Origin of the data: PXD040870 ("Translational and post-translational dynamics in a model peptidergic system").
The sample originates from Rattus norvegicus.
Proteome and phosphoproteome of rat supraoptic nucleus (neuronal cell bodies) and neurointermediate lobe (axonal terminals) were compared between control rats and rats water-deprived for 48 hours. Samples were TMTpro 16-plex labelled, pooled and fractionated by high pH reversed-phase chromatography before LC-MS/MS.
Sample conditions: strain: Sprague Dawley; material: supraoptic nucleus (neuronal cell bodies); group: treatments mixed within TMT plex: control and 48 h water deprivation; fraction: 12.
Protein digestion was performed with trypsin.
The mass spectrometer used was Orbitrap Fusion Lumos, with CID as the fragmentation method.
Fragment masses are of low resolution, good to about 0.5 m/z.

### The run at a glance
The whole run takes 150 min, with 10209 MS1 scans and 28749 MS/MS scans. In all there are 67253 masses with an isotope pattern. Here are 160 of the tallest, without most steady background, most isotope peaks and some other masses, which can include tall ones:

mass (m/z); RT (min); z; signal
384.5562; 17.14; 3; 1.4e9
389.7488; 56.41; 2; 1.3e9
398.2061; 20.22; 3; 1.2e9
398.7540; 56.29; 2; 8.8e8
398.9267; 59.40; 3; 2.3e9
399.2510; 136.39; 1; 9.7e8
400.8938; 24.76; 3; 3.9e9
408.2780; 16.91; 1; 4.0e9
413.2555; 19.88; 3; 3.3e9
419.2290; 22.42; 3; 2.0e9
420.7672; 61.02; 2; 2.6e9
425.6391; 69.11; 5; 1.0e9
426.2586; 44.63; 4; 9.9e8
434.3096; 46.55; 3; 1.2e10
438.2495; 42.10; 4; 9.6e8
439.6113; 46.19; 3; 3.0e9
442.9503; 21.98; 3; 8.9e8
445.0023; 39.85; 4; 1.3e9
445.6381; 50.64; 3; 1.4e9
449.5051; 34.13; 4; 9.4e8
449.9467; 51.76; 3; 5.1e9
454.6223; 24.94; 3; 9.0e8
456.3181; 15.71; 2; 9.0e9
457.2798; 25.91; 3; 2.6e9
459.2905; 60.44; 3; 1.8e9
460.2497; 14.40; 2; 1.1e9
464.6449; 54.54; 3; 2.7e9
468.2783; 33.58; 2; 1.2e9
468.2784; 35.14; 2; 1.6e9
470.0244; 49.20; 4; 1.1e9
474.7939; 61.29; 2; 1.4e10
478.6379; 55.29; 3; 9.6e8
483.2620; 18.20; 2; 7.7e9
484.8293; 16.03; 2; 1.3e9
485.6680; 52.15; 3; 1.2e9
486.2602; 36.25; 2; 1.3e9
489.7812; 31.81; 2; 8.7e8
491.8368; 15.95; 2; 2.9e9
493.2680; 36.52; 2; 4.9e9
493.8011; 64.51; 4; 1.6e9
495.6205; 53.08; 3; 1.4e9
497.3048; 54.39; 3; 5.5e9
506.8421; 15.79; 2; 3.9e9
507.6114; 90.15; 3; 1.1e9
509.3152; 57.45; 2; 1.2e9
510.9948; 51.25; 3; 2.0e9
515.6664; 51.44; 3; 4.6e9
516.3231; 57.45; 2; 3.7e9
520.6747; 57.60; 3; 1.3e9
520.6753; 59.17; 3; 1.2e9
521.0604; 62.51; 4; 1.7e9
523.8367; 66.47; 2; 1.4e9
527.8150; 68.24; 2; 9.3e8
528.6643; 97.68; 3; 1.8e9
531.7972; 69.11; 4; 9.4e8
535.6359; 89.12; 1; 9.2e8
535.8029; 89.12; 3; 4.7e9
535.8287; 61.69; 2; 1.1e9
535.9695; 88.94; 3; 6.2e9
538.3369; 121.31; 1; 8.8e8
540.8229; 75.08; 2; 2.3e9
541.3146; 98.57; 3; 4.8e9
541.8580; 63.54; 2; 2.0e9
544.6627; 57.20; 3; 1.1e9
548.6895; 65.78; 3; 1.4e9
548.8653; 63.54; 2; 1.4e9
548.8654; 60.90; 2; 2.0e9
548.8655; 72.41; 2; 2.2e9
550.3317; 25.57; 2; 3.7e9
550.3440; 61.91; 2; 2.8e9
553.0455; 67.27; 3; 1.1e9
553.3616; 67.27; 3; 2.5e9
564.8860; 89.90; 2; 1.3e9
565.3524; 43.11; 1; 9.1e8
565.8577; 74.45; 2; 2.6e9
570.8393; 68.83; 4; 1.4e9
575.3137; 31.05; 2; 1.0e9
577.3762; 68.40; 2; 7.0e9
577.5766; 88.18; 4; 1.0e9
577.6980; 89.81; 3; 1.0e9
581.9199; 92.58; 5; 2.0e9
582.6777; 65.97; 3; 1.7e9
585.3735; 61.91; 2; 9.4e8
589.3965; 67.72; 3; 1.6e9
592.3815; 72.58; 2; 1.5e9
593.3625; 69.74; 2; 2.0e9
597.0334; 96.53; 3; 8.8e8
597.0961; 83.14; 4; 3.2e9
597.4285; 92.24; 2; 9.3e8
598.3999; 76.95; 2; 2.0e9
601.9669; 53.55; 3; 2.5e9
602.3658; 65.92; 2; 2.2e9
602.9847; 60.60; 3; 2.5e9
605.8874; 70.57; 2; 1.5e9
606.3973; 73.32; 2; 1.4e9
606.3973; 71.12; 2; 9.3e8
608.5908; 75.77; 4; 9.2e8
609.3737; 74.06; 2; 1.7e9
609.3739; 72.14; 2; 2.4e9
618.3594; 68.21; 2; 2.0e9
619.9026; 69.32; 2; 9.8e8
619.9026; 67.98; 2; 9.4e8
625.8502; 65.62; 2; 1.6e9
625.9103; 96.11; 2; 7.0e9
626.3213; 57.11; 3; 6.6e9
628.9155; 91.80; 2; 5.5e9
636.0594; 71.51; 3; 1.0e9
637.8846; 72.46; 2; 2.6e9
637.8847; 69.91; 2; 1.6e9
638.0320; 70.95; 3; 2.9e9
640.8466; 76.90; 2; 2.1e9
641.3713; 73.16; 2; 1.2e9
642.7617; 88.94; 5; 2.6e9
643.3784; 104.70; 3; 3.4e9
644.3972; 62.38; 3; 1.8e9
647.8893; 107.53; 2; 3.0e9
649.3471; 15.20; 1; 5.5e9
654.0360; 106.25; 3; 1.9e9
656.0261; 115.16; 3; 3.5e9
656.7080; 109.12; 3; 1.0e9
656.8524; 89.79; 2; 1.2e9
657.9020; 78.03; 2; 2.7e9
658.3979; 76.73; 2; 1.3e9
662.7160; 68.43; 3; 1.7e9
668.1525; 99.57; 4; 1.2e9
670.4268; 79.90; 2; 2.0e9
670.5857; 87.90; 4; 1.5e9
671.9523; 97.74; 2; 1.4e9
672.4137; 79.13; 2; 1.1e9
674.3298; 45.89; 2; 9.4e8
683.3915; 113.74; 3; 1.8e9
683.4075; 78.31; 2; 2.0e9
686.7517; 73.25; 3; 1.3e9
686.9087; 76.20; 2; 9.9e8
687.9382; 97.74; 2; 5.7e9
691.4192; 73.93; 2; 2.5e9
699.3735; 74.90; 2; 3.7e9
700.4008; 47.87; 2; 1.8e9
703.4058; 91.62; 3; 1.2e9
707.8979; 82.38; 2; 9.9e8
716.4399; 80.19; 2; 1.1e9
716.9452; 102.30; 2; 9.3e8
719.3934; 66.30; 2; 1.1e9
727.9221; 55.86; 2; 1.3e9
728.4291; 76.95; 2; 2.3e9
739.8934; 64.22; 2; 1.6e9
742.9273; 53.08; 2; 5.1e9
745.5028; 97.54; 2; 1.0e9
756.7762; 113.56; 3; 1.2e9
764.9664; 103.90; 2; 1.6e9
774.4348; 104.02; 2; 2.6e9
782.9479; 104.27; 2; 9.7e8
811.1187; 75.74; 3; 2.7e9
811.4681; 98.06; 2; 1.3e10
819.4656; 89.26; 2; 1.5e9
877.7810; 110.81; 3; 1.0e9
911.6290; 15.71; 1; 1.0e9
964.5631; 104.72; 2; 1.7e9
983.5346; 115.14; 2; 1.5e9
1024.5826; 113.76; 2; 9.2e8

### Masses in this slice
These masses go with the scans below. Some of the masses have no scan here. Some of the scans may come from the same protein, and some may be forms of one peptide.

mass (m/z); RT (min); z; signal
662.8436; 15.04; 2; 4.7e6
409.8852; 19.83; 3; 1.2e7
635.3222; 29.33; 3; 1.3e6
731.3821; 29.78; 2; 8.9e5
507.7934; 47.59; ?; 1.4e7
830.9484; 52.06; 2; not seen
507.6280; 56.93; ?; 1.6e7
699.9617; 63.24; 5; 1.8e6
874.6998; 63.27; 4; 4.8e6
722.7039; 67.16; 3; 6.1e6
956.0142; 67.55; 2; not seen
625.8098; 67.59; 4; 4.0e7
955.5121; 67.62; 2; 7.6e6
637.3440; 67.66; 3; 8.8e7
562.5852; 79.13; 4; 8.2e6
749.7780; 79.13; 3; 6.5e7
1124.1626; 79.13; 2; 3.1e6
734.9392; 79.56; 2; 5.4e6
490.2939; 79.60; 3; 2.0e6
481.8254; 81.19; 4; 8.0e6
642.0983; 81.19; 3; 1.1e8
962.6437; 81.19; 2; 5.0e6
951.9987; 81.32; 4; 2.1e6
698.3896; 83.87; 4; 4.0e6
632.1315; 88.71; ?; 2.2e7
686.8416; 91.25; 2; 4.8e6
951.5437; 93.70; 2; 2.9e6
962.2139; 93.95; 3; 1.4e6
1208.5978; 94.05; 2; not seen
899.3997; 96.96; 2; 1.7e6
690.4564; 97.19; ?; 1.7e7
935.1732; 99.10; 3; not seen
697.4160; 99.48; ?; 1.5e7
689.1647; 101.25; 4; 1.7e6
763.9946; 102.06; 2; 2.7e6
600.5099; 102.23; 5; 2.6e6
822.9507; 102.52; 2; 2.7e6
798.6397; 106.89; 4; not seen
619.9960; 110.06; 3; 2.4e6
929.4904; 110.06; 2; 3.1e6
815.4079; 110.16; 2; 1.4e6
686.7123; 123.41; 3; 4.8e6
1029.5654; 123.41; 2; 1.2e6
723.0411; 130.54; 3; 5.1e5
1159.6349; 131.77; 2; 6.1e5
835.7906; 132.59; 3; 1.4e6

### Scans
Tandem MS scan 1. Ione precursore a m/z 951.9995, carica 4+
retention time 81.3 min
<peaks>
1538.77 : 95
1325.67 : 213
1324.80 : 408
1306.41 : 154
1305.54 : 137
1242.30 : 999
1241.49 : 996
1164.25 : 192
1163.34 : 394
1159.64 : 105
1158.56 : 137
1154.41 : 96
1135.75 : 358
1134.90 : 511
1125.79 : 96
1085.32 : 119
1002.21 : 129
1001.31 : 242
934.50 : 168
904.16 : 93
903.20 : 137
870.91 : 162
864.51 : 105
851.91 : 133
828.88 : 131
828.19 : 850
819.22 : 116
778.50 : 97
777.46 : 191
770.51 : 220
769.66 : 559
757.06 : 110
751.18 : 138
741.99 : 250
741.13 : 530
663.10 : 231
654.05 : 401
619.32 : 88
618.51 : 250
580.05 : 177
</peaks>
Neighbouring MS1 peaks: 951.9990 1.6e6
Candidate: (tmtpro)-ISNSASSSGTGAPM(ox)K(tmtpro)PAVGPPQPSDQDTLVQR
Match confidence: probable
Identified fragments:
y10(2+) 580.05
y13(2+) 741.13
y14(2+) 769.66
b5 777.46
b5 isotope 778.50
y15(2+) 819.22
y20(3+) 828.19
b6 864.51
y17(2+) 903.20
b7-17 934.50
b15(2+) 1001.31
b17(2+) 1085.32
b18-18(2+) 1125.79
b18(2+) 1134.90
b19-18(2+) 1154.41
y10 1158.56
y10 isotope 1159.64
b19(2+) 1163.34
y20(2+) 1241.49
y22(2+) 1305.54

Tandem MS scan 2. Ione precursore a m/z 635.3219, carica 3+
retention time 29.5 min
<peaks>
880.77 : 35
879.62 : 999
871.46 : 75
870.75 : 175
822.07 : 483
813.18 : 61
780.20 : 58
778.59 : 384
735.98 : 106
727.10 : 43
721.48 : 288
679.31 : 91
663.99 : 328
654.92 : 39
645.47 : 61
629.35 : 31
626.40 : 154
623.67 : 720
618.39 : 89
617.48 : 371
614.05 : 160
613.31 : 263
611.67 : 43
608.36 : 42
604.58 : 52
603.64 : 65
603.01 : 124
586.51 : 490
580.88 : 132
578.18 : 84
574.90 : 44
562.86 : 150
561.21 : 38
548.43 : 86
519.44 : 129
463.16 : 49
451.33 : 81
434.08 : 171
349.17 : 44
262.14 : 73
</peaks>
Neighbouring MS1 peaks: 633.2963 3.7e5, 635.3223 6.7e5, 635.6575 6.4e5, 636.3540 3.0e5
Candidate: (tmtpro)-EK(tmtpro)GNSTTDNSDQ
Match confidence: secure
Identified fragments:
y2 262.14
y3 349.17
b2(2+) or b1 434.08
y4 463.16
b4(2+) 519.44
y5-17 561.21
b5(2+) 562.86
y5 578.18
b6(2+) 613.31
b7-18(2+) 654.92
b7(2+) 663.99
y6 679.31
b8(2+) 721.48
y11(2+) 735.98
b9(2+) 778.59
y7 780.20
b10(2+) 822.07
b11(2+) 879.62

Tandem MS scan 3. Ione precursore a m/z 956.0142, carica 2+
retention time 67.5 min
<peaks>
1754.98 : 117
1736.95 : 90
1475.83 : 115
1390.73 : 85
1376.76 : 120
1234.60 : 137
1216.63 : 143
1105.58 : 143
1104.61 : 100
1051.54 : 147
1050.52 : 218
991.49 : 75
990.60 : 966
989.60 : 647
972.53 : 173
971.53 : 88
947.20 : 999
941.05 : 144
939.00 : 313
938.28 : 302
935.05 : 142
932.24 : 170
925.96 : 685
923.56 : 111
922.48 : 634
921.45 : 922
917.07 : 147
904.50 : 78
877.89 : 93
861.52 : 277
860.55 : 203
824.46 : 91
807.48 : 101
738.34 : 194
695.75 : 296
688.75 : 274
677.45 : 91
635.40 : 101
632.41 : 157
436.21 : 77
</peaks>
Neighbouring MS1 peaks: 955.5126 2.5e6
Candidate: (tmtpro)-SEREDEVLLVSSSR via the M+1 peak
Match confidence: secure
Identified fragments:
y4 436.21
b3 677.45
y12(2+) 695.75
y8 860.55
b5-17 904.50
b5 921.45
b5 isotope 922.48
y9-18 971.53
y9-17 972.53
y9 989.60
b6 1050.52
b6 isotope 1051.54
y10 1104.61
y11-17 1216.63
a8 1234.60

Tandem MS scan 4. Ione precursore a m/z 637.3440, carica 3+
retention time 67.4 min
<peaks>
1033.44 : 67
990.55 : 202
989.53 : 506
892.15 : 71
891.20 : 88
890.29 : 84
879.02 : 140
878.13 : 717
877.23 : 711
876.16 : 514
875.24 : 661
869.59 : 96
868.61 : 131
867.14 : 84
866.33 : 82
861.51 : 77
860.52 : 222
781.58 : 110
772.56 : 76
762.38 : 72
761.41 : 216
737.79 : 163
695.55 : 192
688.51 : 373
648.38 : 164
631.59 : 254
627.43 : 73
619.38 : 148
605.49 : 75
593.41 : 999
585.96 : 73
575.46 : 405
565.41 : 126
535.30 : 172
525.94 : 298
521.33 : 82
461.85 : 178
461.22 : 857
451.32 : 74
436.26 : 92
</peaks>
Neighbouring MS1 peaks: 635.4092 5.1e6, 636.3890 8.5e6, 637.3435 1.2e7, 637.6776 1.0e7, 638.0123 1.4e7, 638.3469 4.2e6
Candidate: (tmtpro)-SEREDEVLLVSSSR
Match confidence: secure
Identified fragments:
y4 436.26
b5(2+) 461.22
b2 521.33
b6(2+) 525.94
y5 535.30
b7(2+) 575.46
y6 648.38
b9(2+) 688.51
y12(2+) 695.55
b10(2+) 737.79
y7 761.41
y7 isotope 762.38
b11-18(2+) 772.56
b11(2+) 781.58
y8 860.52
y8 isotope 861.51
b13(2+) 868.61
y9 989.53
y9 isotope 990.55
b6-17 1033.44

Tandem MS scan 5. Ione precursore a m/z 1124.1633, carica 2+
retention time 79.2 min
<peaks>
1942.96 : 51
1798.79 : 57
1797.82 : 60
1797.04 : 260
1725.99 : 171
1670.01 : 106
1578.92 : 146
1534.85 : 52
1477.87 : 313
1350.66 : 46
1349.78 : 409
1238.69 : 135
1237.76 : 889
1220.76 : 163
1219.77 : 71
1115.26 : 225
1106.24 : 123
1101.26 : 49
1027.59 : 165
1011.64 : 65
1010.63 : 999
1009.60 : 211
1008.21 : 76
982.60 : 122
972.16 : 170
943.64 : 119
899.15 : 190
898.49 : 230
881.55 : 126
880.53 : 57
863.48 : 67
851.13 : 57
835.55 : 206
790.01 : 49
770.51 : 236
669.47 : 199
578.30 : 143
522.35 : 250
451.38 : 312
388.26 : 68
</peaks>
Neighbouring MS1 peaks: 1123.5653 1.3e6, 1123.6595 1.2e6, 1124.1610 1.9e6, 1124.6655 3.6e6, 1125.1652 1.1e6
Candidate: (tmtpro)-GSEK(tmtpro)PLEQTFAK(tmtpro)
Match confidence: secure
Identified fragments:
y1 451.38
y2 522.35
b3 578.30
y3 669.47
y4 770.51
b9(2+) 790.01
y9(2+) 835.55
b10(2+) 863.48
y5-18 880.53
y5-17 881.55
y5 898.49
b11(2+) 899.15
y11(2+) 943.64
a4 982.60
y6-18 1009.60
b4 1010.63
b4 isotope 1011.64
y6 1027.59
p-18(2+) 1115.26
y8-18 1219.77
b6 1220.76
y8 1237.76
y8 isotope 1238.69
b7 1349.78
b7 isotope 1350.66
b8 1477.87
b9 1578.92
y9 1670.01
b10 1725.99
b11 1797.04

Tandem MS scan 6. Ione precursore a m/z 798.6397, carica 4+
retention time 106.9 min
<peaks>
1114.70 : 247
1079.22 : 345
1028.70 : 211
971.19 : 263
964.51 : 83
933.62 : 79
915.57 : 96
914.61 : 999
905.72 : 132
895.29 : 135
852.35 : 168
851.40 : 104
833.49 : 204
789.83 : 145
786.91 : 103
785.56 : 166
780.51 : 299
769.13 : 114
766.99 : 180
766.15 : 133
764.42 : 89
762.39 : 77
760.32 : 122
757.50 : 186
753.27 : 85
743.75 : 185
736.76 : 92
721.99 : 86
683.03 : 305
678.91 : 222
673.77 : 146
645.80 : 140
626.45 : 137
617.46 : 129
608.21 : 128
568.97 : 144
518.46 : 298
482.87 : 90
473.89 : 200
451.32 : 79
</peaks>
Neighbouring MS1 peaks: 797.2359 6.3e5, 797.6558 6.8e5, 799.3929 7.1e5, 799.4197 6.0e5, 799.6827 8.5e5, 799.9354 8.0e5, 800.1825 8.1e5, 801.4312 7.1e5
Candidate: (tmtpro)-SLGDSSLATDLPSAK(tmtpro)EDFEEDNNE
Match confidence: probable
Identified fragments:
b11(2+) 683.03
b5 764.42
b13-18(2+) 766.15
y10(2+) 786.91
b6-18 833.49
b6 851.40
y13(2+) 914.61
b7 964.51
y14(2+) 971.19
y15(2+) 1028.70
y16(2+) 1079.22
y17(2+) 1114.70

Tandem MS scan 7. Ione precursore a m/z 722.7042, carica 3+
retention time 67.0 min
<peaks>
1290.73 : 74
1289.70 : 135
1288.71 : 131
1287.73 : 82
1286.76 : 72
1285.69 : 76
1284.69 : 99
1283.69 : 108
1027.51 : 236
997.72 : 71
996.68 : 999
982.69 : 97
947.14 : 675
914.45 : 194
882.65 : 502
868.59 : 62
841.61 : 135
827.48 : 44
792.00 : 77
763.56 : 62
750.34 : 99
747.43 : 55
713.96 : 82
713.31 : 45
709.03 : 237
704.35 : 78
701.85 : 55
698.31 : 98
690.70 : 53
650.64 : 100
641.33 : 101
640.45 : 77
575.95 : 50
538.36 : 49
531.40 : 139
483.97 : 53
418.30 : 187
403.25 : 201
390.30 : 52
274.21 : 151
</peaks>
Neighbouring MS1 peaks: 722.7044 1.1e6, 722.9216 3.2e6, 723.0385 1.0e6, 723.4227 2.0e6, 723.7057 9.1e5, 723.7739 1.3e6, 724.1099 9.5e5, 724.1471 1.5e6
Candidate: (tmtpro)-QHAPVEIAEHPC(triox)VEVR
Match confidence: probable
Identified fragments:
y2 274.21
y3 403.25
b6(2+) 483.97
b8(2+) 575.95
b9(2+) 640.45
b3 641.33
b10(2+) 709.03
y6 750.34
y13(2+) 763.56
b13(2+) 882.65
b14(2+) 947.14
b15(2+) 996.68

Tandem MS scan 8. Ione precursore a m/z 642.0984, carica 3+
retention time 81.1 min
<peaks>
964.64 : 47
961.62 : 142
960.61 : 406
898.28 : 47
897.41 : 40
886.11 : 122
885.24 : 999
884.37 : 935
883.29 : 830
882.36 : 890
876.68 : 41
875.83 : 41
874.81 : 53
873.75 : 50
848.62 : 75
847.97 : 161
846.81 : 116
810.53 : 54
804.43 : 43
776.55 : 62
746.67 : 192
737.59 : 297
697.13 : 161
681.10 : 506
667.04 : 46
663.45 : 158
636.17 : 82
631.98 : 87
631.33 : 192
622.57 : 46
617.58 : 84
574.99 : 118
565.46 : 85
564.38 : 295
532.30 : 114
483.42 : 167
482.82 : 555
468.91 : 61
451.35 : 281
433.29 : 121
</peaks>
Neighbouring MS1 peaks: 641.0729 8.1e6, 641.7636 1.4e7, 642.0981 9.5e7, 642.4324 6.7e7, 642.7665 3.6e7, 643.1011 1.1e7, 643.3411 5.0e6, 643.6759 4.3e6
Candidate: (tmtpro)-QVK(tmtpro)PSLVIK(tmtpro)
Match confidence: secure
Identified fragments:
b1 433.29
y1 451.35
b3(2+) 482.82
b2 532.30
y2 564.38
y2 isotope 565.46
b5(2+) 574.99
b6-18(2+) 622.57
b6(2+) 631.33
p-18(3+) 636.17
y3 663.45
b7(2+) 681.10
y7(2+) 697.13
b8(2+) or y8-18(2+) 737.59
y8(2+) 746.67
y4 776.55
y6 960.61
y6 isotope 961.62
b3 964.64

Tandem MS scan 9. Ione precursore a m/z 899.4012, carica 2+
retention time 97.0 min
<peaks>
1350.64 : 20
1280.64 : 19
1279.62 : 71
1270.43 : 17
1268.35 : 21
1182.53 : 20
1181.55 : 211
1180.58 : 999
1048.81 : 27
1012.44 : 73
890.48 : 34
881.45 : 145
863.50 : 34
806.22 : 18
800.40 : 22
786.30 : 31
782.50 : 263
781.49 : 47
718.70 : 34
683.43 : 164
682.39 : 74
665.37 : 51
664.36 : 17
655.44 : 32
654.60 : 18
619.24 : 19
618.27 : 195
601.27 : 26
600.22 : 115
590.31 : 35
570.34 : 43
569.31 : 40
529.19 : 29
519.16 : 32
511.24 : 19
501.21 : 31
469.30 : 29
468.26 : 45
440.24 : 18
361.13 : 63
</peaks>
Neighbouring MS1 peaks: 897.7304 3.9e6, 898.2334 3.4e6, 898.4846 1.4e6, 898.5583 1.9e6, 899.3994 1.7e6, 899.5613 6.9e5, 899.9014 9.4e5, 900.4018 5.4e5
Candidate: no reliable match

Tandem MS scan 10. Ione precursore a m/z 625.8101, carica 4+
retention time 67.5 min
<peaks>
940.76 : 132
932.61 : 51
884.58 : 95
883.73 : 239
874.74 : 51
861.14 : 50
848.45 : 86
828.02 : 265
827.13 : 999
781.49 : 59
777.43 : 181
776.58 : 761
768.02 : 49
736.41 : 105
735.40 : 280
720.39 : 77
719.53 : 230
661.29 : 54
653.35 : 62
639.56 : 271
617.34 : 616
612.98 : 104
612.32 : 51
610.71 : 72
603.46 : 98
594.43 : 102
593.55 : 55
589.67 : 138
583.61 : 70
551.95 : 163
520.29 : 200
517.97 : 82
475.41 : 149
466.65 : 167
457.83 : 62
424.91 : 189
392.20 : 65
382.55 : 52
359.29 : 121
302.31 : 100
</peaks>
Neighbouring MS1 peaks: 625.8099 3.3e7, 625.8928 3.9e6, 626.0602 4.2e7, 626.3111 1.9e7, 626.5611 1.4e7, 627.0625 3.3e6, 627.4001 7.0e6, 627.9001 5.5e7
Candidate: (tmtpro)-SQTNLTNC(cam)PFHDQPHLMR
Match confidence: secure
Identified fragments:
b1 392.20
b5(2+) 424.91
b6(2+) 475.41
b2 520.29
y13(3+) 551.95
y14(3+) 589.67
y10(2+) 639.56
y5 653.35
y11(2+) 719.53
b4 735.40
b4 isotope 736.41
y12(2+) 776.58
y6 781.49
y13(2+) 827.13
b5 848.45
y14(2+) 883.73
y15(2+) 940.76

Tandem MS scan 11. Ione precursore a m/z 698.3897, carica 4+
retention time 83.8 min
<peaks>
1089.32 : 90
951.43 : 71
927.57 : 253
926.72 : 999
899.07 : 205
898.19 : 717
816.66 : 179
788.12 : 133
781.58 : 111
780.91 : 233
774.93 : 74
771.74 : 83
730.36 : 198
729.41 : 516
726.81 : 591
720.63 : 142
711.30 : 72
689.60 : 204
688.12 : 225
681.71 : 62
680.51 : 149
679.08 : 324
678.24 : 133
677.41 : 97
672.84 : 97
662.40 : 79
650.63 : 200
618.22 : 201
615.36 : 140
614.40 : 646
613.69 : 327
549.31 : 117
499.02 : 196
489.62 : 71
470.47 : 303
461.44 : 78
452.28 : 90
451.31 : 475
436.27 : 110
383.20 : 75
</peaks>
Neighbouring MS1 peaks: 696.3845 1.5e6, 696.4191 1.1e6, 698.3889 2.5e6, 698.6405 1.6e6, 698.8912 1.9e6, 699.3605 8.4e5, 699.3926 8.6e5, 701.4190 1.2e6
Candidate: (tmtpro)-VK(tmtpro)QDM(ox)PPPGGYGPIDYK(tmtpro)
Match confidence: secure
Identified fragments:
y1 451.31
y1 isotope 452.28
y5(2+) 470.47
y6(2+) 499.02
b5(2+) 613.69
y2 614.40
y2 isotope 615.36
b6(2+) 662.40
y3 729.41
y3 isotope 730.36
b9(2+) 788.12
b10(2+) 816.66
b11(2+) 898.19
b12(2+) 926.72
b15(2+) 1089.32

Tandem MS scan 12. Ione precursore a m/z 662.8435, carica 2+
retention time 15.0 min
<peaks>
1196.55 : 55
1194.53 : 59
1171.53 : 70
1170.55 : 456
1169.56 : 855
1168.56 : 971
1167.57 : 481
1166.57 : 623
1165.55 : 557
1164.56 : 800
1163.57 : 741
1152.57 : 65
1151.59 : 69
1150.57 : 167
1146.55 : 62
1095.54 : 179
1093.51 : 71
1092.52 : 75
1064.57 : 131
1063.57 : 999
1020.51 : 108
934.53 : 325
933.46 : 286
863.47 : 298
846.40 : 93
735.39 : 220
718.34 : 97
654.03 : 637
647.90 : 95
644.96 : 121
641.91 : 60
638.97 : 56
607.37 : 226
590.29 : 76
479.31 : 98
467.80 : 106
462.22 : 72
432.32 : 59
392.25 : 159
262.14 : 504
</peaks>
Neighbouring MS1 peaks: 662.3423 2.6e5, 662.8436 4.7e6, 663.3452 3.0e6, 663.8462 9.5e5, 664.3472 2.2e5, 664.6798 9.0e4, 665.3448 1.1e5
Candidate: (tmtpro)-SSQQQAESR
Match confidence: secure
Identified fragments:
y2 262.14
b1 392.25
y4 462.22
b2 479.31
b3 607.37
p-18(2+) 654.03
y6 718.34
b4 735.39
y7 846.40
b5 863.47
y8 933.46
b6 934.53
b7 1063.57
b7 isotope 1064.57
b8 1150.57
b8 isotope 1151.59

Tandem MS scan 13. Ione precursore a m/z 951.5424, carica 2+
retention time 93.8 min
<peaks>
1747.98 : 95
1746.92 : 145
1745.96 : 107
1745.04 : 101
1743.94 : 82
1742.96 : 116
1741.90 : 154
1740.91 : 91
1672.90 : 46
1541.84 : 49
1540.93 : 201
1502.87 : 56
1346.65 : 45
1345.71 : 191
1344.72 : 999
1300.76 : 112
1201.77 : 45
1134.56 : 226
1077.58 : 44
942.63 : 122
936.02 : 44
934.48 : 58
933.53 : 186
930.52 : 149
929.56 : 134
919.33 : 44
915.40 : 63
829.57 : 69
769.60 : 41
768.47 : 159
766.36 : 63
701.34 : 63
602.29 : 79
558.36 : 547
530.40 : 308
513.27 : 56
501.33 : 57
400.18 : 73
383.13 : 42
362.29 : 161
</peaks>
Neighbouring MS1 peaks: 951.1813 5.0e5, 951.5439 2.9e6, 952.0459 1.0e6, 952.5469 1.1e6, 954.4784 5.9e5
Candidate: (tmtpro)-GPVPLGTFQVTTPQR
Match confidence: secure
Identified fragments:
b1 362.29
y3-17 383.13
y3 400.18
y4 501.33
a3 530.40
b3 558.36
y5 602.29
y6 701.34
b5 768.47
b5 isotope 769.60
y7 829.57
p-18(2+) 942.63
y9 1077.58
y10 1134.56
b9 1201.77
b10 1300.76
y12 1344.72
y12 isotope 1345.71
b12 1502.87
y14 1540.93
y14 isotope 1541.84

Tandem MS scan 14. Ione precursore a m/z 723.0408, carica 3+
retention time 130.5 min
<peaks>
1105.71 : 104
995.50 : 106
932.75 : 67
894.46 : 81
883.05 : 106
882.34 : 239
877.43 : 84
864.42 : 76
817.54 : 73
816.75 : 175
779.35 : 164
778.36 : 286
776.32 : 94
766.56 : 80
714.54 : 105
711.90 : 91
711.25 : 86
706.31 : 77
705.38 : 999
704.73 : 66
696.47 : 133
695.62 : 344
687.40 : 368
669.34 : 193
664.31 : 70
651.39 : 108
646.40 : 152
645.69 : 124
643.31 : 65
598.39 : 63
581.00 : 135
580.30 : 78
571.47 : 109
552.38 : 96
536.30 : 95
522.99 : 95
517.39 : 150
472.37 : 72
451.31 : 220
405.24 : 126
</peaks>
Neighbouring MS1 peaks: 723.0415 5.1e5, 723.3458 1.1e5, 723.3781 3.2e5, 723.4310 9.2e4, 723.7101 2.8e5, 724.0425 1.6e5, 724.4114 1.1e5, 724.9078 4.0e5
Candidate: (tmtpro)-VIPDTLTDMVNQMTER
Match confidence: secure
Identified fragments:
y3 405.24
b6(2+) 472.37
b2 517.39
b7(2+) 522.99
y4 536.30
b8-18(2+) 571.47
b8(2+) 580.30
y5 664.31
y11(2+) 669.34
b10(2+) 695.62
y6 778.36
y6 isotope 779.35
b12(2+) 816.75
y7 877.43
y15(2+) or b13(2+) 882.34
b14(2+) 932.75

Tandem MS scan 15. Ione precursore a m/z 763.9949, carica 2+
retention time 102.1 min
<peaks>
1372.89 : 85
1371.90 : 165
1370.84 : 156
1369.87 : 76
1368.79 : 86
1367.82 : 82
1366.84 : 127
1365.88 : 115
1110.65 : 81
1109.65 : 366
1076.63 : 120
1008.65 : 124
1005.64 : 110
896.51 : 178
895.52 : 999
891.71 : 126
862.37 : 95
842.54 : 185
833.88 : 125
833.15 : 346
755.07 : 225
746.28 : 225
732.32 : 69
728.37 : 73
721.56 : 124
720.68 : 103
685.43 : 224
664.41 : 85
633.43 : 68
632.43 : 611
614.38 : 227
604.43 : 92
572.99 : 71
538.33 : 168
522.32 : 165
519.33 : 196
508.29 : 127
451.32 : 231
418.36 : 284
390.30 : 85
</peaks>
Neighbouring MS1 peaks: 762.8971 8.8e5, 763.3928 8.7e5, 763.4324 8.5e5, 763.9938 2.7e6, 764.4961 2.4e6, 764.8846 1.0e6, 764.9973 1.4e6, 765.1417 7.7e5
Candidate: (tmtpro)-ITLPIYAK(tmtpro)
Match confidence: secure
Identified fragments:
a1 390.30
b1 418.36
y1 451.32
b2 519.33
y2 522.32
a3 604.43
b3-18 614.38
b3 632.43
b3 isotope 633.43
y3 685.43
p-18(2+) 755.07
b5 842.54
y5 895.52
y5 isotope 896.51
b6 1005.64
y6 1008.65
b7 1076.63
y7 1109.65
y7 isotope 1110.65

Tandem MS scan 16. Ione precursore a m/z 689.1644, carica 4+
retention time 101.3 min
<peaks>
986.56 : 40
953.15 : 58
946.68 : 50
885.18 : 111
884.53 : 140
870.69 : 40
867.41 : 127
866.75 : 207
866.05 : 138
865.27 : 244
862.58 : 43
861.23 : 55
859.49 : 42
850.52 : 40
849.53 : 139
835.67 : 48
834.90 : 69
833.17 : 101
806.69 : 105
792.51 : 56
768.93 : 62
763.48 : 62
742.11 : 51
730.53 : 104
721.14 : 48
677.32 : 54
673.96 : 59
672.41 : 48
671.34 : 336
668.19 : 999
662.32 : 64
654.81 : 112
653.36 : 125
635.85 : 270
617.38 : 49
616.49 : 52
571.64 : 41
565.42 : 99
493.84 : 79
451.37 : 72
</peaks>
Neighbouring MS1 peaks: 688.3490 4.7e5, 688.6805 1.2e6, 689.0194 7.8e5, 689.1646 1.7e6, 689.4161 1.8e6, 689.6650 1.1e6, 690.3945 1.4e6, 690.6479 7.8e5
Candidate: (tmtpro)-VLVFVMGK(tmtpro)EGVHGGGLNK(tmtpro)
Match confidence: secure
Identified fragments:
y1 451.37
y7(2+) 493.84
y2 565.42
b3 616.49
b13(3+) 654.81
b16(3+) 730.53
b8(2+) 742.11
b4 763.48
y5 792.51
b9(2+) 806.69
y6 849.53
y6 isotope 850.52
b5 862.58
b11(2+) 884.53
y13(2+) 946.68
b12(2+) 953.15
y7 986.56

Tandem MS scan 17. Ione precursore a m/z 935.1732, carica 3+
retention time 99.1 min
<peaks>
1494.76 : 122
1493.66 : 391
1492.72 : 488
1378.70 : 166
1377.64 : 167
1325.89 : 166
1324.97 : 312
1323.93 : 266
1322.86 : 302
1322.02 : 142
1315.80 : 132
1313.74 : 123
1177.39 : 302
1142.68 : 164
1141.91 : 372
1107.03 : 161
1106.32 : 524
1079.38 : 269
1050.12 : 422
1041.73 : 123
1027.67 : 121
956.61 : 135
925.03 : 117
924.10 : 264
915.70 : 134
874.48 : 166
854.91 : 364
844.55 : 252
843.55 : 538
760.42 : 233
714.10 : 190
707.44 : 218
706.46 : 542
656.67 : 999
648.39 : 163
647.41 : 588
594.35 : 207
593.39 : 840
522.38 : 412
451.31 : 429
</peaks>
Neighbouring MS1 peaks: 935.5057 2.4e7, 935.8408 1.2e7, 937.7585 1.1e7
Candidate: (tmtpro)-GGIDINTC(cam)NQN(deam)GLNALHLAAK(tmtpro)
Match confidence: uncertain
Other contenders: (tmtpro)-GGIDINTC(cam)NQNGLN(deam)ALHLAAK(tmtpro) (outside chance)
Identified fragments, taking the likeliest candidate:
y1 451.31
y2 522.38
y3 593.39
y3 isotope 594.35
b4 647.41
b4 isotope 648.39
y10(2+) 656.67
y4 706.46
y4 isotope 707.44
y11(2+) 714.10
b5 760.42
y5 843.55
y5 isotope 844.55
b6 874.48
y6 956.61
y7 1027.67
y17(2+) 1079.38
b18(2+) 1106.32
b19(2+) 1141.91
b20(2+) 1177.39
b10 1377.64
b10 isotope 1378.70
b11 1492.72
b11 isotope 1493.66

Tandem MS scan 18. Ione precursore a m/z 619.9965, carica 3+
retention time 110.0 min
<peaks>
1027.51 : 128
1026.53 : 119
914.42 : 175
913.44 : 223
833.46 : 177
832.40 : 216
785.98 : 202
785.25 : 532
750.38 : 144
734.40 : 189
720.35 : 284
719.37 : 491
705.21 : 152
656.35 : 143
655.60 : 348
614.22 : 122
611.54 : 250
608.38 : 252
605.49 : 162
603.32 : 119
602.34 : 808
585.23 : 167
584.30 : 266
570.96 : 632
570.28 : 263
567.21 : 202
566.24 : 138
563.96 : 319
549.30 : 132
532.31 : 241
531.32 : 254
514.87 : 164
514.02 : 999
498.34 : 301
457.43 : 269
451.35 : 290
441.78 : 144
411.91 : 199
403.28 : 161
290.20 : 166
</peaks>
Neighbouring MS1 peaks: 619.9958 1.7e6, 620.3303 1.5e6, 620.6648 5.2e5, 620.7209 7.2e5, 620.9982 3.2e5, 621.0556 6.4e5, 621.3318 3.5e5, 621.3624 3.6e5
Candidate: (tmtpro)-GDLC(cam)YLLTSQIDR
Match confidence: secure
Identified fragments:
y2 290.20
y3 403.28
b6(2+) 514.02
y4 531.32
b7(2+) 570.28
p-18(3+) 614.22
b9-18(2+) 655.60
y6 719.37
y6 isotope 720.35
b4 750.38
b11(2+) 785.25
y7 832.40
b5 913.44
b6 1026.53

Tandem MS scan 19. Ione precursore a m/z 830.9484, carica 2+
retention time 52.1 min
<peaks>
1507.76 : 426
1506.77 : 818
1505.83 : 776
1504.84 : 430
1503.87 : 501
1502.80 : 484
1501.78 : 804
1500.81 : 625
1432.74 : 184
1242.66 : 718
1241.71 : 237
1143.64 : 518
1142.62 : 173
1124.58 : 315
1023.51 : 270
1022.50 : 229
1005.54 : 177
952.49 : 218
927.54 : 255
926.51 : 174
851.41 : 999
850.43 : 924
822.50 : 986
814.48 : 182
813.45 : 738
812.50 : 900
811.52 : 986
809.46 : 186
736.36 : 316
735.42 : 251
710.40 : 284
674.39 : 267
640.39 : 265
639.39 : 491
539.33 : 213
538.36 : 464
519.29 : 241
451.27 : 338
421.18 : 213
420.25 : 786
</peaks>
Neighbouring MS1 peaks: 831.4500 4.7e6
Candidate: (tmtpro)-DVSEDTATSK(tmtpro)
Match confidence: secure
Identified fragments:
b1 420.25
b1 isotope 421.18
y1 451.27
b2 519.29
y2 538.36
y2 isotope 539.33
y3 639.39
y3 isotope 640.39
y4 710.40
b4 735.42
y5 811.52
b5 850.43
y6 926.51
b7 1022.50
y8 1142.62
y9 1241.71

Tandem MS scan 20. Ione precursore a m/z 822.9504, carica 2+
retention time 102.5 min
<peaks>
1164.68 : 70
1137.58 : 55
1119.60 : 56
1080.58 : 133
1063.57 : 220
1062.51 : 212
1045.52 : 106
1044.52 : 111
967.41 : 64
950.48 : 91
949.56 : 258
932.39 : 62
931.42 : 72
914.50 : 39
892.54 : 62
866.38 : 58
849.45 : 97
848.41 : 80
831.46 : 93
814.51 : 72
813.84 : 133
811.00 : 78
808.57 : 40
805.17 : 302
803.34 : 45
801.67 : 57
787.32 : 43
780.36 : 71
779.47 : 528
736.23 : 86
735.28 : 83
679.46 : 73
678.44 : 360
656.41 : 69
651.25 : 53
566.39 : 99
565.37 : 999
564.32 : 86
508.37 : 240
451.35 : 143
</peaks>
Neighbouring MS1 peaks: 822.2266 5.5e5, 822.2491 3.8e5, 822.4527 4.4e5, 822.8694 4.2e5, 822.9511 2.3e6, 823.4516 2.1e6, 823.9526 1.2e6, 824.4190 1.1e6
Candidate: EGFFTNGLTLGGK(tmtpro)
Match confidence: secure
Identified fragments:
y1 451.35
y2 508.37
b5-18 564.32
y3 565.37
y3 isotope 566.39
y10(2+) 656.41
y4 678.44
y4 isotope 679.46
b7-18 735.28
b7-17 736.23
y5 779.47
y5 isotope 780.36
p-18(2+) 813.84
b8-18 848.41
b8-17 849.45
b8 866.38
y6 892.54
y7 949.56
y7 isotope 950.48
b9 967.41
b10-18 1062.51
y8 1063.57
b10 1080.58
b11-18 1119.60
b11 1137.58
y9 1164.68

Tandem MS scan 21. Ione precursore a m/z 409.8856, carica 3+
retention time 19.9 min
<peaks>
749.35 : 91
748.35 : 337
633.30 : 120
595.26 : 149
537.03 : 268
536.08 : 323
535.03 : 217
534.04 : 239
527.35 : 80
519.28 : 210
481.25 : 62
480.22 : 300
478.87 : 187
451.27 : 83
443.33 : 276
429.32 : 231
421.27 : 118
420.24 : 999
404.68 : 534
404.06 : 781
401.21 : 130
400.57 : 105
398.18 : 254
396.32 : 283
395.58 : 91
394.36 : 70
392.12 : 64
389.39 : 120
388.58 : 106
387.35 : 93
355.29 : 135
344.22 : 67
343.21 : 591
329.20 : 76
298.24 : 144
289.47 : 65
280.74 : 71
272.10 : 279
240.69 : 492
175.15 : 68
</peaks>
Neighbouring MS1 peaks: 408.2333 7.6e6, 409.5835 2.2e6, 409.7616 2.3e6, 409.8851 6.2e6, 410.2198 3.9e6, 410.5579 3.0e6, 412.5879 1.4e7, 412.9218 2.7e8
Candidate: (tmtpro)-DVNDHAPR
Match confidence: secure
Identified fragments:
y1 175.15
y4(2+) 240.69
y2 272.10
y5(2+) 298.24
y3 343.21
y6(2+) 355.29
a1 392.12
p-18(3+) 404.06
y7(2+) 404.68
b1 420.24
b1 isotope 421.27
b5(2+) 443.33
b6(2+) 478.87
y4 480.22
y4 isotope 481.25
b2 519.28
b7(2+) 527.35
y5 595.26
b3 633.30
b4 748.35
b4 isotope 749.35

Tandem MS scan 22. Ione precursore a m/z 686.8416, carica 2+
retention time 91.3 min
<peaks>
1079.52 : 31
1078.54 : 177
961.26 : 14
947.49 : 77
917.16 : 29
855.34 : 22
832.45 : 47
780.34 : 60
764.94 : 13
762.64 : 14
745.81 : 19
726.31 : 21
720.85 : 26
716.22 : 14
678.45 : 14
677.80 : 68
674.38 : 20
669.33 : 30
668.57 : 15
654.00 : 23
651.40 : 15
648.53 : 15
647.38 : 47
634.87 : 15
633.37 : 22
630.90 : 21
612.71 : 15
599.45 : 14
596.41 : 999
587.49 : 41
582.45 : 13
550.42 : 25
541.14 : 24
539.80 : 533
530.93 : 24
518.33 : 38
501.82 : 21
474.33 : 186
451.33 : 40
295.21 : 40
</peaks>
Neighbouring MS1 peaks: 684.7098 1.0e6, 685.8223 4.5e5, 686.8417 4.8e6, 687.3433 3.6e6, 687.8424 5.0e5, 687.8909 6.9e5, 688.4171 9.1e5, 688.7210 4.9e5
Candidate: (tmtpro)-NVEGQDMLY
Match confidence: secure
Identified fragments:
y2 295.21
b2 518.33
y4 541.14
b3 647.38
b3 isotope 648.53
y5 669.33
p-18(2+) 677.80
y6 726.31
b5 832.45
y7 855.34
b6 947.49
b7 1078.54
b7 isotope 1079.52

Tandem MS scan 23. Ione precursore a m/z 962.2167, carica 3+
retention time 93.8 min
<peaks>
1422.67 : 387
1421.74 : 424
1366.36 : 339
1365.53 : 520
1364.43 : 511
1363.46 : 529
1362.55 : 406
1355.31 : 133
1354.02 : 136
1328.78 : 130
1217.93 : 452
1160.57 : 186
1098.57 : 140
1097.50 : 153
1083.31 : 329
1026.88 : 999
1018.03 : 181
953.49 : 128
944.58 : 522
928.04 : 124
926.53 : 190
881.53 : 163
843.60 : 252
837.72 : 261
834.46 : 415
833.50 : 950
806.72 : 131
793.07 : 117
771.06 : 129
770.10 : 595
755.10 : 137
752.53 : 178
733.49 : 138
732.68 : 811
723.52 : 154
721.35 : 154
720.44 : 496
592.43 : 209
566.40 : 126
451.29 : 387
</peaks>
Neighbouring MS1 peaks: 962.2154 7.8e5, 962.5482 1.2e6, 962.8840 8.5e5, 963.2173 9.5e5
Candidate: (tmtpro)-STVQLPTK(tmtpro)PLNSEEWDK(tmtpro)
Match confidence: secure
Identified fragments:
y1 451.29
y2 566.40
b3 592.43
b4 720.44
b4 isotope 721.35
b8-18(2+) 723.52
b8(2+) 732.68
y3 752.53
b5 833.50
b5 isotope 834.46
b10(2+) 837.72
y4 881.53
y12-17(2+) or y12-18(2+) 1018.03
y12(2+) 1026.88
y13(2+) 1083.31
y6 1097.50
b15(2+) 1160.57
b16(2+) 1217.93
y9 1421.74
y9 isotope 1422.67

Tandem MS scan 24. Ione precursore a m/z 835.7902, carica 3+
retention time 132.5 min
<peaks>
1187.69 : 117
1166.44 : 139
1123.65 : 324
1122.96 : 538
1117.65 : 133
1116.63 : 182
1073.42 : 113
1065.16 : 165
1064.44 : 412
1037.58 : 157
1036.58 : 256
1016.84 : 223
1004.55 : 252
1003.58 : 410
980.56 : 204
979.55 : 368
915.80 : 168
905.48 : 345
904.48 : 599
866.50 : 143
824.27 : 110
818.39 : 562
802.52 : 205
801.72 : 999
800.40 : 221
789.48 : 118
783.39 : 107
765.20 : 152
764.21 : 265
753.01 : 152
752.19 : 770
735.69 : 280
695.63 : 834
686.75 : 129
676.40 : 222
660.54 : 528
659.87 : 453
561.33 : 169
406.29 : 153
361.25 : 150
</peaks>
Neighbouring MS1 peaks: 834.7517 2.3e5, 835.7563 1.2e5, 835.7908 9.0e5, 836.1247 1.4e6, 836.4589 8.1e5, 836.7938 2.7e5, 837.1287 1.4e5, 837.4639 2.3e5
Candidate: (tmtpro)-TPESFLGPNAALVDLDSLVSR
Match confidence: secure
Identified fragments:
y3 361.25
b1 406.29
y5 561.33
b10(2+) 659.87
y6 676.40
y13(2+) or b11-18(2+) 686.75
b11(2+) 695.63
y14(2+) 735.69
b12(2+) 752.19
y15(2+) 764.21
y7 789.48
b13(2+) 801.72
b5 866.50
y8 904.48
y8 isotope 905.48
b15(2+) 915.80
b6 979.55
b6 isotope 980.56
y9 1003.58
y9 isotope 1004.55
b17(2+) 1016.84
b7 1036.58
b7 isotope 1037.58
b18(2+) 1073.42
y10 1116.63
y10 isotope 1117.65
b19(2+) 1122.96
b20(2+) 1166.44
y11 1187.69

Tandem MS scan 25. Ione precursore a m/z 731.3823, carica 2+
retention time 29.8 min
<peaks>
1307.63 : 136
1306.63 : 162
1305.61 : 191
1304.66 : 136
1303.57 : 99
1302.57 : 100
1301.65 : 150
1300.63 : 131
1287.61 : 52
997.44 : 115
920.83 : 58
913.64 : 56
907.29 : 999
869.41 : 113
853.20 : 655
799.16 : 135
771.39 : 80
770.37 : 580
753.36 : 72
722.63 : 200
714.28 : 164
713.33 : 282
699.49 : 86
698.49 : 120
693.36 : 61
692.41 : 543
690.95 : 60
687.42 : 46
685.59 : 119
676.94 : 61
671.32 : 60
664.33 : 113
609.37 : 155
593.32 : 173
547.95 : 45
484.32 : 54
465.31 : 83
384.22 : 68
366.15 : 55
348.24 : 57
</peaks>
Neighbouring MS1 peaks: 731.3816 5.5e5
Candidate: (tmtpro)-C(cam)QVPQNAANR
Match confidence: favoured
Identified fragments:
b1 465.31
b2 593.32
a3 664.33
b3 692.41
b3 isotope 693.36
p-18(2+) 722.63
y7-17 753.36
y7 770.37
y8 869.41
y9 997.44
b9 1287.61

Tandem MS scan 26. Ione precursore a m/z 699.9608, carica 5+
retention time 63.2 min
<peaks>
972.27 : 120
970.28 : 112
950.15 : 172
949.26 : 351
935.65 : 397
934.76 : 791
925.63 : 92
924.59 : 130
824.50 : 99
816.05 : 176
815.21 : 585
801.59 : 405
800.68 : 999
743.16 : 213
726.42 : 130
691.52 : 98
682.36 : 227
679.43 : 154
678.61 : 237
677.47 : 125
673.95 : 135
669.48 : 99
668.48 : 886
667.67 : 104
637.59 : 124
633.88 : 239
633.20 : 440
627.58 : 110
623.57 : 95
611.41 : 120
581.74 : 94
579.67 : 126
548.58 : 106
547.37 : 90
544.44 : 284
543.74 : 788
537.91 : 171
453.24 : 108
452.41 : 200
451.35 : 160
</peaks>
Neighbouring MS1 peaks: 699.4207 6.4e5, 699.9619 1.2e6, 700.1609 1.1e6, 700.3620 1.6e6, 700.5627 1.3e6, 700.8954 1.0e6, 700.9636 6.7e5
Candidate: (tmtpro)-M(ox)NEEVK(tmtpro)EDPGNPEEDK(tmtpro)DC(cam)K(tmtpro)
Match confidence: secure
Identified fragments:
y1 451.35
b1 452.41
y2 611.41
y11(3+) 633.20
y5(2+) 637.59
b6(2+) 678.61
y3 726.42
b7(2+) 743.16
b8(2+) 800.68
y8(2+) 815.21
b4 824.50
b11(2+) or y16(3+) 934.76
y11(2+) 949.26

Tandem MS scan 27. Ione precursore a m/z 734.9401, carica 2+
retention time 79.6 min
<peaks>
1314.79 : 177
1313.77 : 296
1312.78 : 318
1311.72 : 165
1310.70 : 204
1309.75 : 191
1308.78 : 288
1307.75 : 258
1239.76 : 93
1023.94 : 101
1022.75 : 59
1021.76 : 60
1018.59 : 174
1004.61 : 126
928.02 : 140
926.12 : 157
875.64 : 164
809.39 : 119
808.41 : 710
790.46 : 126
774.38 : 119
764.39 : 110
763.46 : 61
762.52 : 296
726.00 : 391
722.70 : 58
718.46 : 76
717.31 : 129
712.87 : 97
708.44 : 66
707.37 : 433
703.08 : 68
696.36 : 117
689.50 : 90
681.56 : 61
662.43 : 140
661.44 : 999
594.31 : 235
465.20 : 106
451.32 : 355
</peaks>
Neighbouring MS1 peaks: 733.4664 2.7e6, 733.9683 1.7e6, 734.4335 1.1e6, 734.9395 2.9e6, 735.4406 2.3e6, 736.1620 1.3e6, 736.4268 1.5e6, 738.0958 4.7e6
Candidate: (tmtpro)-C(cam)ELTPLK(tmtpro)
Match confidence: secure
Identified fragments:
y1 451.32
b1 465.20
b2 594.31
y3 661.44
y3 isotope 662.43
b3-18 689.50
b3 707.37
b3 isotope 708.44
p-18(2+) 726.00
y4 762.52
y4 isotope 763.46
b4-18 790.46
b4 808.41
b4 isotope 809.39
y5 875.64
y6 1004.61
b6 1018.59

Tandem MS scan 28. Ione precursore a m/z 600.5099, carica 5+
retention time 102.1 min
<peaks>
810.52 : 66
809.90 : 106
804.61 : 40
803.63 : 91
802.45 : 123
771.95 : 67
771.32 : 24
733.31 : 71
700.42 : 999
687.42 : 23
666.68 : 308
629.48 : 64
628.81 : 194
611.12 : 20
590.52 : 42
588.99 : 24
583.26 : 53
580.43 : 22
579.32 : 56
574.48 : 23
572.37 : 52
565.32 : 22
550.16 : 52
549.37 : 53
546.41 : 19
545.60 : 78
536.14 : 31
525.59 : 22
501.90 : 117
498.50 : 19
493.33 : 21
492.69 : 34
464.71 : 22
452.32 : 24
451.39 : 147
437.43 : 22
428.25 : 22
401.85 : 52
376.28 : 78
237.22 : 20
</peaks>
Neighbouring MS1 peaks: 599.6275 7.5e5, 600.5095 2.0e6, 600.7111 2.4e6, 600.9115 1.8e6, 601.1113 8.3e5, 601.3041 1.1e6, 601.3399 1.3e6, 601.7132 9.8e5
Candidate: (tmtpro)-APVDDVTLDYLTALHVAAHC(cam)GHYR
Match confidence: secure
Identified fragments:
b1 376.28
b7(2+) 501.90
b3 572.37
y16(3+) 628.81
y17(3+) 666.68
b4 687.42
y18(3+) 700.42
b5 802.45
y21(3+) 809.90

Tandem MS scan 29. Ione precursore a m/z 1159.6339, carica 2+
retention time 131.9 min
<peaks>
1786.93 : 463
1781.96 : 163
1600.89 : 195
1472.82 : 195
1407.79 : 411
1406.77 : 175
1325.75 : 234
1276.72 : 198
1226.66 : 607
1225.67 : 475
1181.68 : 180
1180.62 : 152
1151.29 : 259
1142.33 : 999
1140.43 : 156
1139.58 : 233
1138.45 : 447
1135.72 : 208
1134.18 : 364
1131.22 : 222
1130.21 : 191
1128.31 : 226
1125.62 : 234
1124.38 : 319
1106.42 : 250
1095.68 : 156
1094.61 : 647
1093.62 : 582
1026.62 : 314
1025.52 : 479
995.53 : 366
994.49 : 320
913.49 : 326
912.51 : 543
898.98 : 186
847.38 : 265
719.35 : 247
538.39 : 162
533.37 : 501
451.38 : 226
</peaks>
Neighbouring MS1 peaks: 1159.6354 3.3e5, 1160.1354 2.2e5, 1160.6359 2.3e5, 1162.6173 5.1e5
Candidate: (tmtpro)-LDGEQFVSLLNEMSK(tmtpro)
Match confidence: secure
Identified fragments:
y1 451.38
b2 533.37
y2 538.39
b4 719.35
b5 847.38
y5 912.51
y5 isotope 913.49
b6 994.49
y6 1025.52
y6 isotope 1026.62
b7 1093.62
y7 1138.45
y7 isotope 1139.58
b8 1180.62
y8 1225.67
b9-17 1276.72
b10 1406.77

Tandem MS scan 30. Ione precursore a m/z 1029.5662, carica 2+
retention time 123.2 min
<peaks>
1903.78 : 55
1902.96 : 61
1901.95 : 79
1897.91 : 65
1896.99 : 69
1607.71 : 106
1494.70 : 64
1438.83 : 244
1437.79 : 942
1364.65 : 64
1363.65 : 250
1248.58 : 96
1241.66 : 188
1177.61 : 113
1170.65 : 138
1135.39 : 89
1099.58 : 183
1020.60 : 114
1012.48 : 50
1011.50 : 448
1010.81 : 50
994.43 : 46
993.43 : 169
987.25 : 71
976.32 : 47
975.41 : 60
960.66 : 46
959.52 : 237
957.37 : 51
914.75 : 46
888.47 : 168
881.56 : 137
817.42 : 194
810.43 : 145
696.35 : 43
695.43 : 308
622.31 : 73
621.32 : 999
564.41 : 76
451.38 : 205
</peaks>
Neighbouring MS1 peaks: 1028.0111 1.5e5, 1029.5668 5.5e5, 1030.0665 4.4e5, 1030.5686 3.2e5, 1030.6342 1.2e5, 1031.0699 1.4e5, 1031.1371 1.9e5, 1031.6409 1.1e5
Candidate: (tmtpro)-SNDPVAAAFADMLK(tmtpro)
Match confidence: secure
Identified fragments:
y1 451.38
y2 564.41
b3 621.32
b3 isotope 622.31
y3 695.43
y3 isotope 696.35
y4 810.43
b5 817.42
y5 881.56
b6 888.47
b7 959.52
b7 isotope 960.66
y6-17 1011.50
p-18(2+) 1020.60
y7 1099.58
y8 1170.65
b9 1177.61
y9 1241.66
b10 1248.58
b11 1363.65
b11 isotope 1364.65
y11 1437.79
y11 isotope 1438.83
b12 1494.70
b13 1607.71

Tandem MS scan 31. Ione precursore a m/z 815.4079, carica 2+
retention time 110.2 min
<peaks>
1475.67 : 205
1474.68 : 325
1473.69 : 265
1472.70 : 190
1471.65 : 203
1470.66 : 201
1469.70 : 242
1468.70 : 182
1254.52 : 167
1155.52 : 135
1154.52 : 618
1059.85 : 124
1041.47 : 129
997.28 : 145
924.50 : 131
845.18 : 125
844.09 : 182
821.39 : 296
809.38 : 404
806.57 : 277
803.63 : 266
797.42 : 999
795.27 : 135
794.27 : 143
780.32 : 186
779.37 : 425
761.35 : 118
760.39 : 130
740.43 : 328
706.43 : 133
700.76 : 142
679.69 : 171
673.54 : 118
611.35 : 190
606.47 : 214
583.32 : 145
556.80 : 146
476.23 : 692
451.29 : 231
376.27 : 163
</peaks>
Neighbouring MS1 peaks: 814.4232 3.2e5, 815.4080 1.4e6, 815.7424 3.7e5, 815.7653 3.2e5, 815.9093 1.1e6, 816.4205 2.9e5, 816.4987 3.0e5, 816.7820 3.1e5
Candidate: (tmtpro)-AC(cam)GLN(deam)FADLMGR
Match confidence: uncertain
Identified fragments:
b1 376.27
y4 476.23
b4 706.43
p-18(2+) 806.57
y7 809.38
b5 821.39
y8 924.50
b8 1154.52
b8 isotope 1155.52
y11 1254.52

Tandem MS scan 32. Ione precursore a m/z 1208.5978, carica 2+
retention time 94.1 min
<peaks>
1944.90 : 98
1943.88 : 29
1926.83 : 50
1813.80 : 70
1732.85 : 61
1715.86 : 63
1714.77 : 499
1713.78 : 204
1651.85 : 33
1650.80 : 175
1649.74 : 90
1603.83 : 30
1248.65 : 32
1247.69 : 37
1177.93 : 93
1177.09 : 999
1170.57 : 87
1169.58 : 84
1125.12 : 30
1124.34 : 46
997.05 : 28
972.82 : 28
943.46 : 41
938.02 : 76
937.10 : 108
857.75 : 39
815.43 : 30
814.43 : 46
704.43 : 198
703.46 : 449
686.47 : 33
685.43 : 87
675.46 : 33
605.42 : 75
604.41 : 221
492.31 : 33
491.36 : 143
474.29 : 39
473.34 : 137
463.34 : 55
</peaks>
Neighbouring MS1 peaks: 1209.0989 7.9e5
Candidate: (tmtpro)-WIVPGGGM(ox)EPEEEPDGAAVR
Match confidence: probable
Identified fragments:
a1 463.34
y5 473.34
y5 isotope 474.29
b1 491.36
b1 isotope 492.31
b2 604.41
b2 isotope 605.42
a3 675.46
y7 or b3-18 685.43
b3 703.46
b3 isotope 704.43
y8 814.43
y8 isotope 815.43
y9 943.46
y11 1169.58
b9 1247.69
b9 isotope 1248.65
y17 1713.78
b15 1943.88

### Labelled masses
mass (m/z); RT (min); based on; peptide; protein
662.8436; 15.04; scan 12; (tmtpro)-SSQQQAESR; Fbxl17l1
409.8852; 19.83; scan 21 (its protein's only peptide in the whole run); (tmtpro)-DVNDHAPR; Pcdh8 (rests on one peptide)
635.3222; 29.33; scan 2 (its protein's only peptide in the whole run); (tmtpro)-EK(tmtpro)GNSTTDNSDQ; Pcdha4 (rests on one peptide)
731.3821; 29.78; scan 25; (tmtpro)-C(cam)QVPQNAANR (uncertain); Aars1, if the peptide is right
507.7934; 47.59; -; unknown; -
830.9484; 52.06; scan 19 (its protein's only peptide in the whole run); (tmtpro)-DVSEDTATSK(tmtpro); Reps2 (rests on one peptide)
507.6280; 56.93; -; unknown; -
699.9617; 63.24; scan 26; (tmtpro)-M(ox)NEEVK(tmtpro)EDPGNPEEDK(tmtpro)DC(cam)K(tmtpro); Ank2
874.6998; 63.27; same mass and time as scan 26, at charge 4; (tmtpro)-M(ox)NEEVK(tmtpro)EDPGNPEEDK(tmtpro)DC(cam)K(tmtpro); Ank2
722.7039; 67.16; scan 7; (tmtpro)-QHAPVEIAEHPC(triox)VEVR; Ank2
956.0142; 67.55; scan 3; (tmtpro)-SEREDEVLLVSSSR via the M+1 peak; Nudt11
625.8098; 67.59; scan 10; (tmtpro)-SQTNLTNC(cam)PFHDQPHLMR; Cst3
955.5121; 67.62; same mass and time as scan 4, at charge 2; (tmtpro)-SEREDEVLLVSSSR; Nudt11
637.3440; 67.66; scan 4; (tmtpro)-SEREDEVLLVSSSR; Nudt11
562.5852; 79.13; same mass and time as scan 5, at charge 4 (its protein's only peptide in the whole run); (tmtpro)-GSEK(tmtpro)PLEQTFAK(tmtpro); Sacm1l (rests on one peptide)
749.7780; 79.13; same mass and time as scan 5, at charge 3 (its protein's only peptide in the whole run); (tmtpro)-GSEK(tmtpro)PLEQTFAK(tmtpro); Sacm1l (rests on one peptide)
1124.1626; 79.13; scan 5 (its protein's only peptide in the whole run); (tmtpro)-GSEK(tmtpro)PLEQTFAK(tmtpro); Sacm1l (rests on one peptide)
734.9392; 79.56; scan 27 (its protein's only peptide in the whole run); (tmtpro)-C(cam)ELTPLK(tmtpro); Wdr26 (rests on one peptide)
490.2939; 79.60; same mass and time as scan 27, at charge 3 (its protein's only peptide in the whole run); (tmtpro)-C(cam)ELTPLK(tmtpro); Wdr26 (rests on one peptide)
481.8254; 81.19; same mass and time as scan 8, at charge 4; (tmtpro)-QVK(tmtpro)PSLVIK(tmtpro); Ank2
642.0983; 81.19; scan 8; (tmtpro)-QVK(tmtpro)PSLVIK(tmtpro); Ank2
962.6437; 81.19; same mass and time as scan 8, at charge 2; (tmtpro)-QVK(tmtpro)PSLVIK(tmtpro); Ank2
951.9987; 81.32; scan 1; (tmtpro)-ISNSASSSGTGAPM(ox)K(tmtpro)PAVGPPQPSDQDTLVQR; Pdlim5
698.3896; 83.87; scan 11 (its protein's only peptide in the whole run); (tmtpro)-VK(tmtpro)QDM(ox)PPPGGYGPIDYK(tmtpro); Yjefn3 (rests on one peptide)
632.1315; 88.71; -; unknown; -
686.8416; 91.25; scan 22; (tmtpro)-NVEGQDMLY; Ap2b1
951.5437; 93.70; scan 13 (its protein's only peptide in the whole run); (tmtpro)-GPVPLGTFQVTTPQR; Lbr (rests on one peptide)
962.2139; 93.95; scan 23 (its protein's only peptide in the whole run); (tmtpro)-STVQLPTK(tmtpro)PLNSEEWDK(tmtpro); Prorp (rests on one peptide)
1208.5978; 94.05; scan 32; (tmtpro)-WIVPGGGM(ox)EPEEEPDGAAVR; Nudt11
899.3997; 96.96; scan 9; unknown; -
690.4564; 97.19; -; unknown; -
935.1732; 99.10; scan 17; (tmtpro)-GGIDINTC(cam)NQN(deam)GLNALHLAAK(tmtpro) (site uncertain); Ank2
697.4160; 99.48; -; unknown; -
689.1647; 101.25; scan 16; (tmtpro)-VLVFVMGK(tmtpro)EGVHGGGLNK(tmtpro); Pfn2
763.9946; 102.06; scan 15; (tmtpro)-ITLPIYAK(tmtpro); Ank2
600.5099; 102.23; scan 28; (tmtpro)-APVDDVTLDYLTALHVAAHC(cam)GHYR; Ank2
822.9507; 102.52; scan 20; EGFFTNGLTLGGK(tmtpro); Pfn2
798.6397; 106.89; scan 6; (tmtpro)-SLGDSSLATDLPSAK(tmtpro)EDFEEDNNE; Ank2
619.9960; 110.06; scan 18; (tmtpro)-GDLC(cam)YLLTSQIDR; Smcr8
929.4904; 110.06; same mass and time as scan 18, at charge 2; (tmtpro)-GDLC(cam)YLLTSQIDR; Smcr8
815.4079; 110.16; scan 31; (tmtpro)-AC(cam)GLN(deam)FADLMGR (uncertain); Vat1, if the peptide is right
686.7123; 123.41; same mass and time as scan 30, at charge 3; (tmtpro)-SNDPVAAAFADMLK(tmtpro); a variant or close relative of Tmod2
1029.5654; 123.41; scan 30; (tmtpro)-SNDPVAAAFADMLK(tmtpro); a variant or close relative of Tmod2
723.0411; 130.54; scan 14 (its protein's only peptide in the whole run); (tmtpro)-VIPDTLTDMVNQMTER; Ugcg (rests on one peptide)
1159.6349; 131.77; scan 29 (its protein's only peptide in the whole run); (tmtpro)-LDGEQFVSLLNEMSK(tmtpro); Abca8a (rests on one peptide)
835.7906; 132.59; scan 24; (tmtpro)-TPESFLGPNAALVDLDSLVSR; Epn1

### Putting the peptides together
- Scans 3, 4 and 32: 2 peptides of Diphosphoinositol polyphosphate phosphohydrolase 3-alpha (Nudt11, D3ZYH3). These scans cover residues 27-40 and 45-64 of its 164 residues.
- Scans 6, 7, 8, 15, 17, 26 and 28: 7 peptides of Ankyrin 2 (Ank2, A0A0G2KAS9). These scans cover residues 68-88, 371-394, 1465-1472, 1619-1634, 1708-1716, 2734-2752 and 3990-4013 of its 4013 residues.
- Scans 16 and 20: 2 peptides of Profilin-2 (Pfn2, Q9EPC6). These scans cover residues 57-69 and 109-126 of its 140 residues.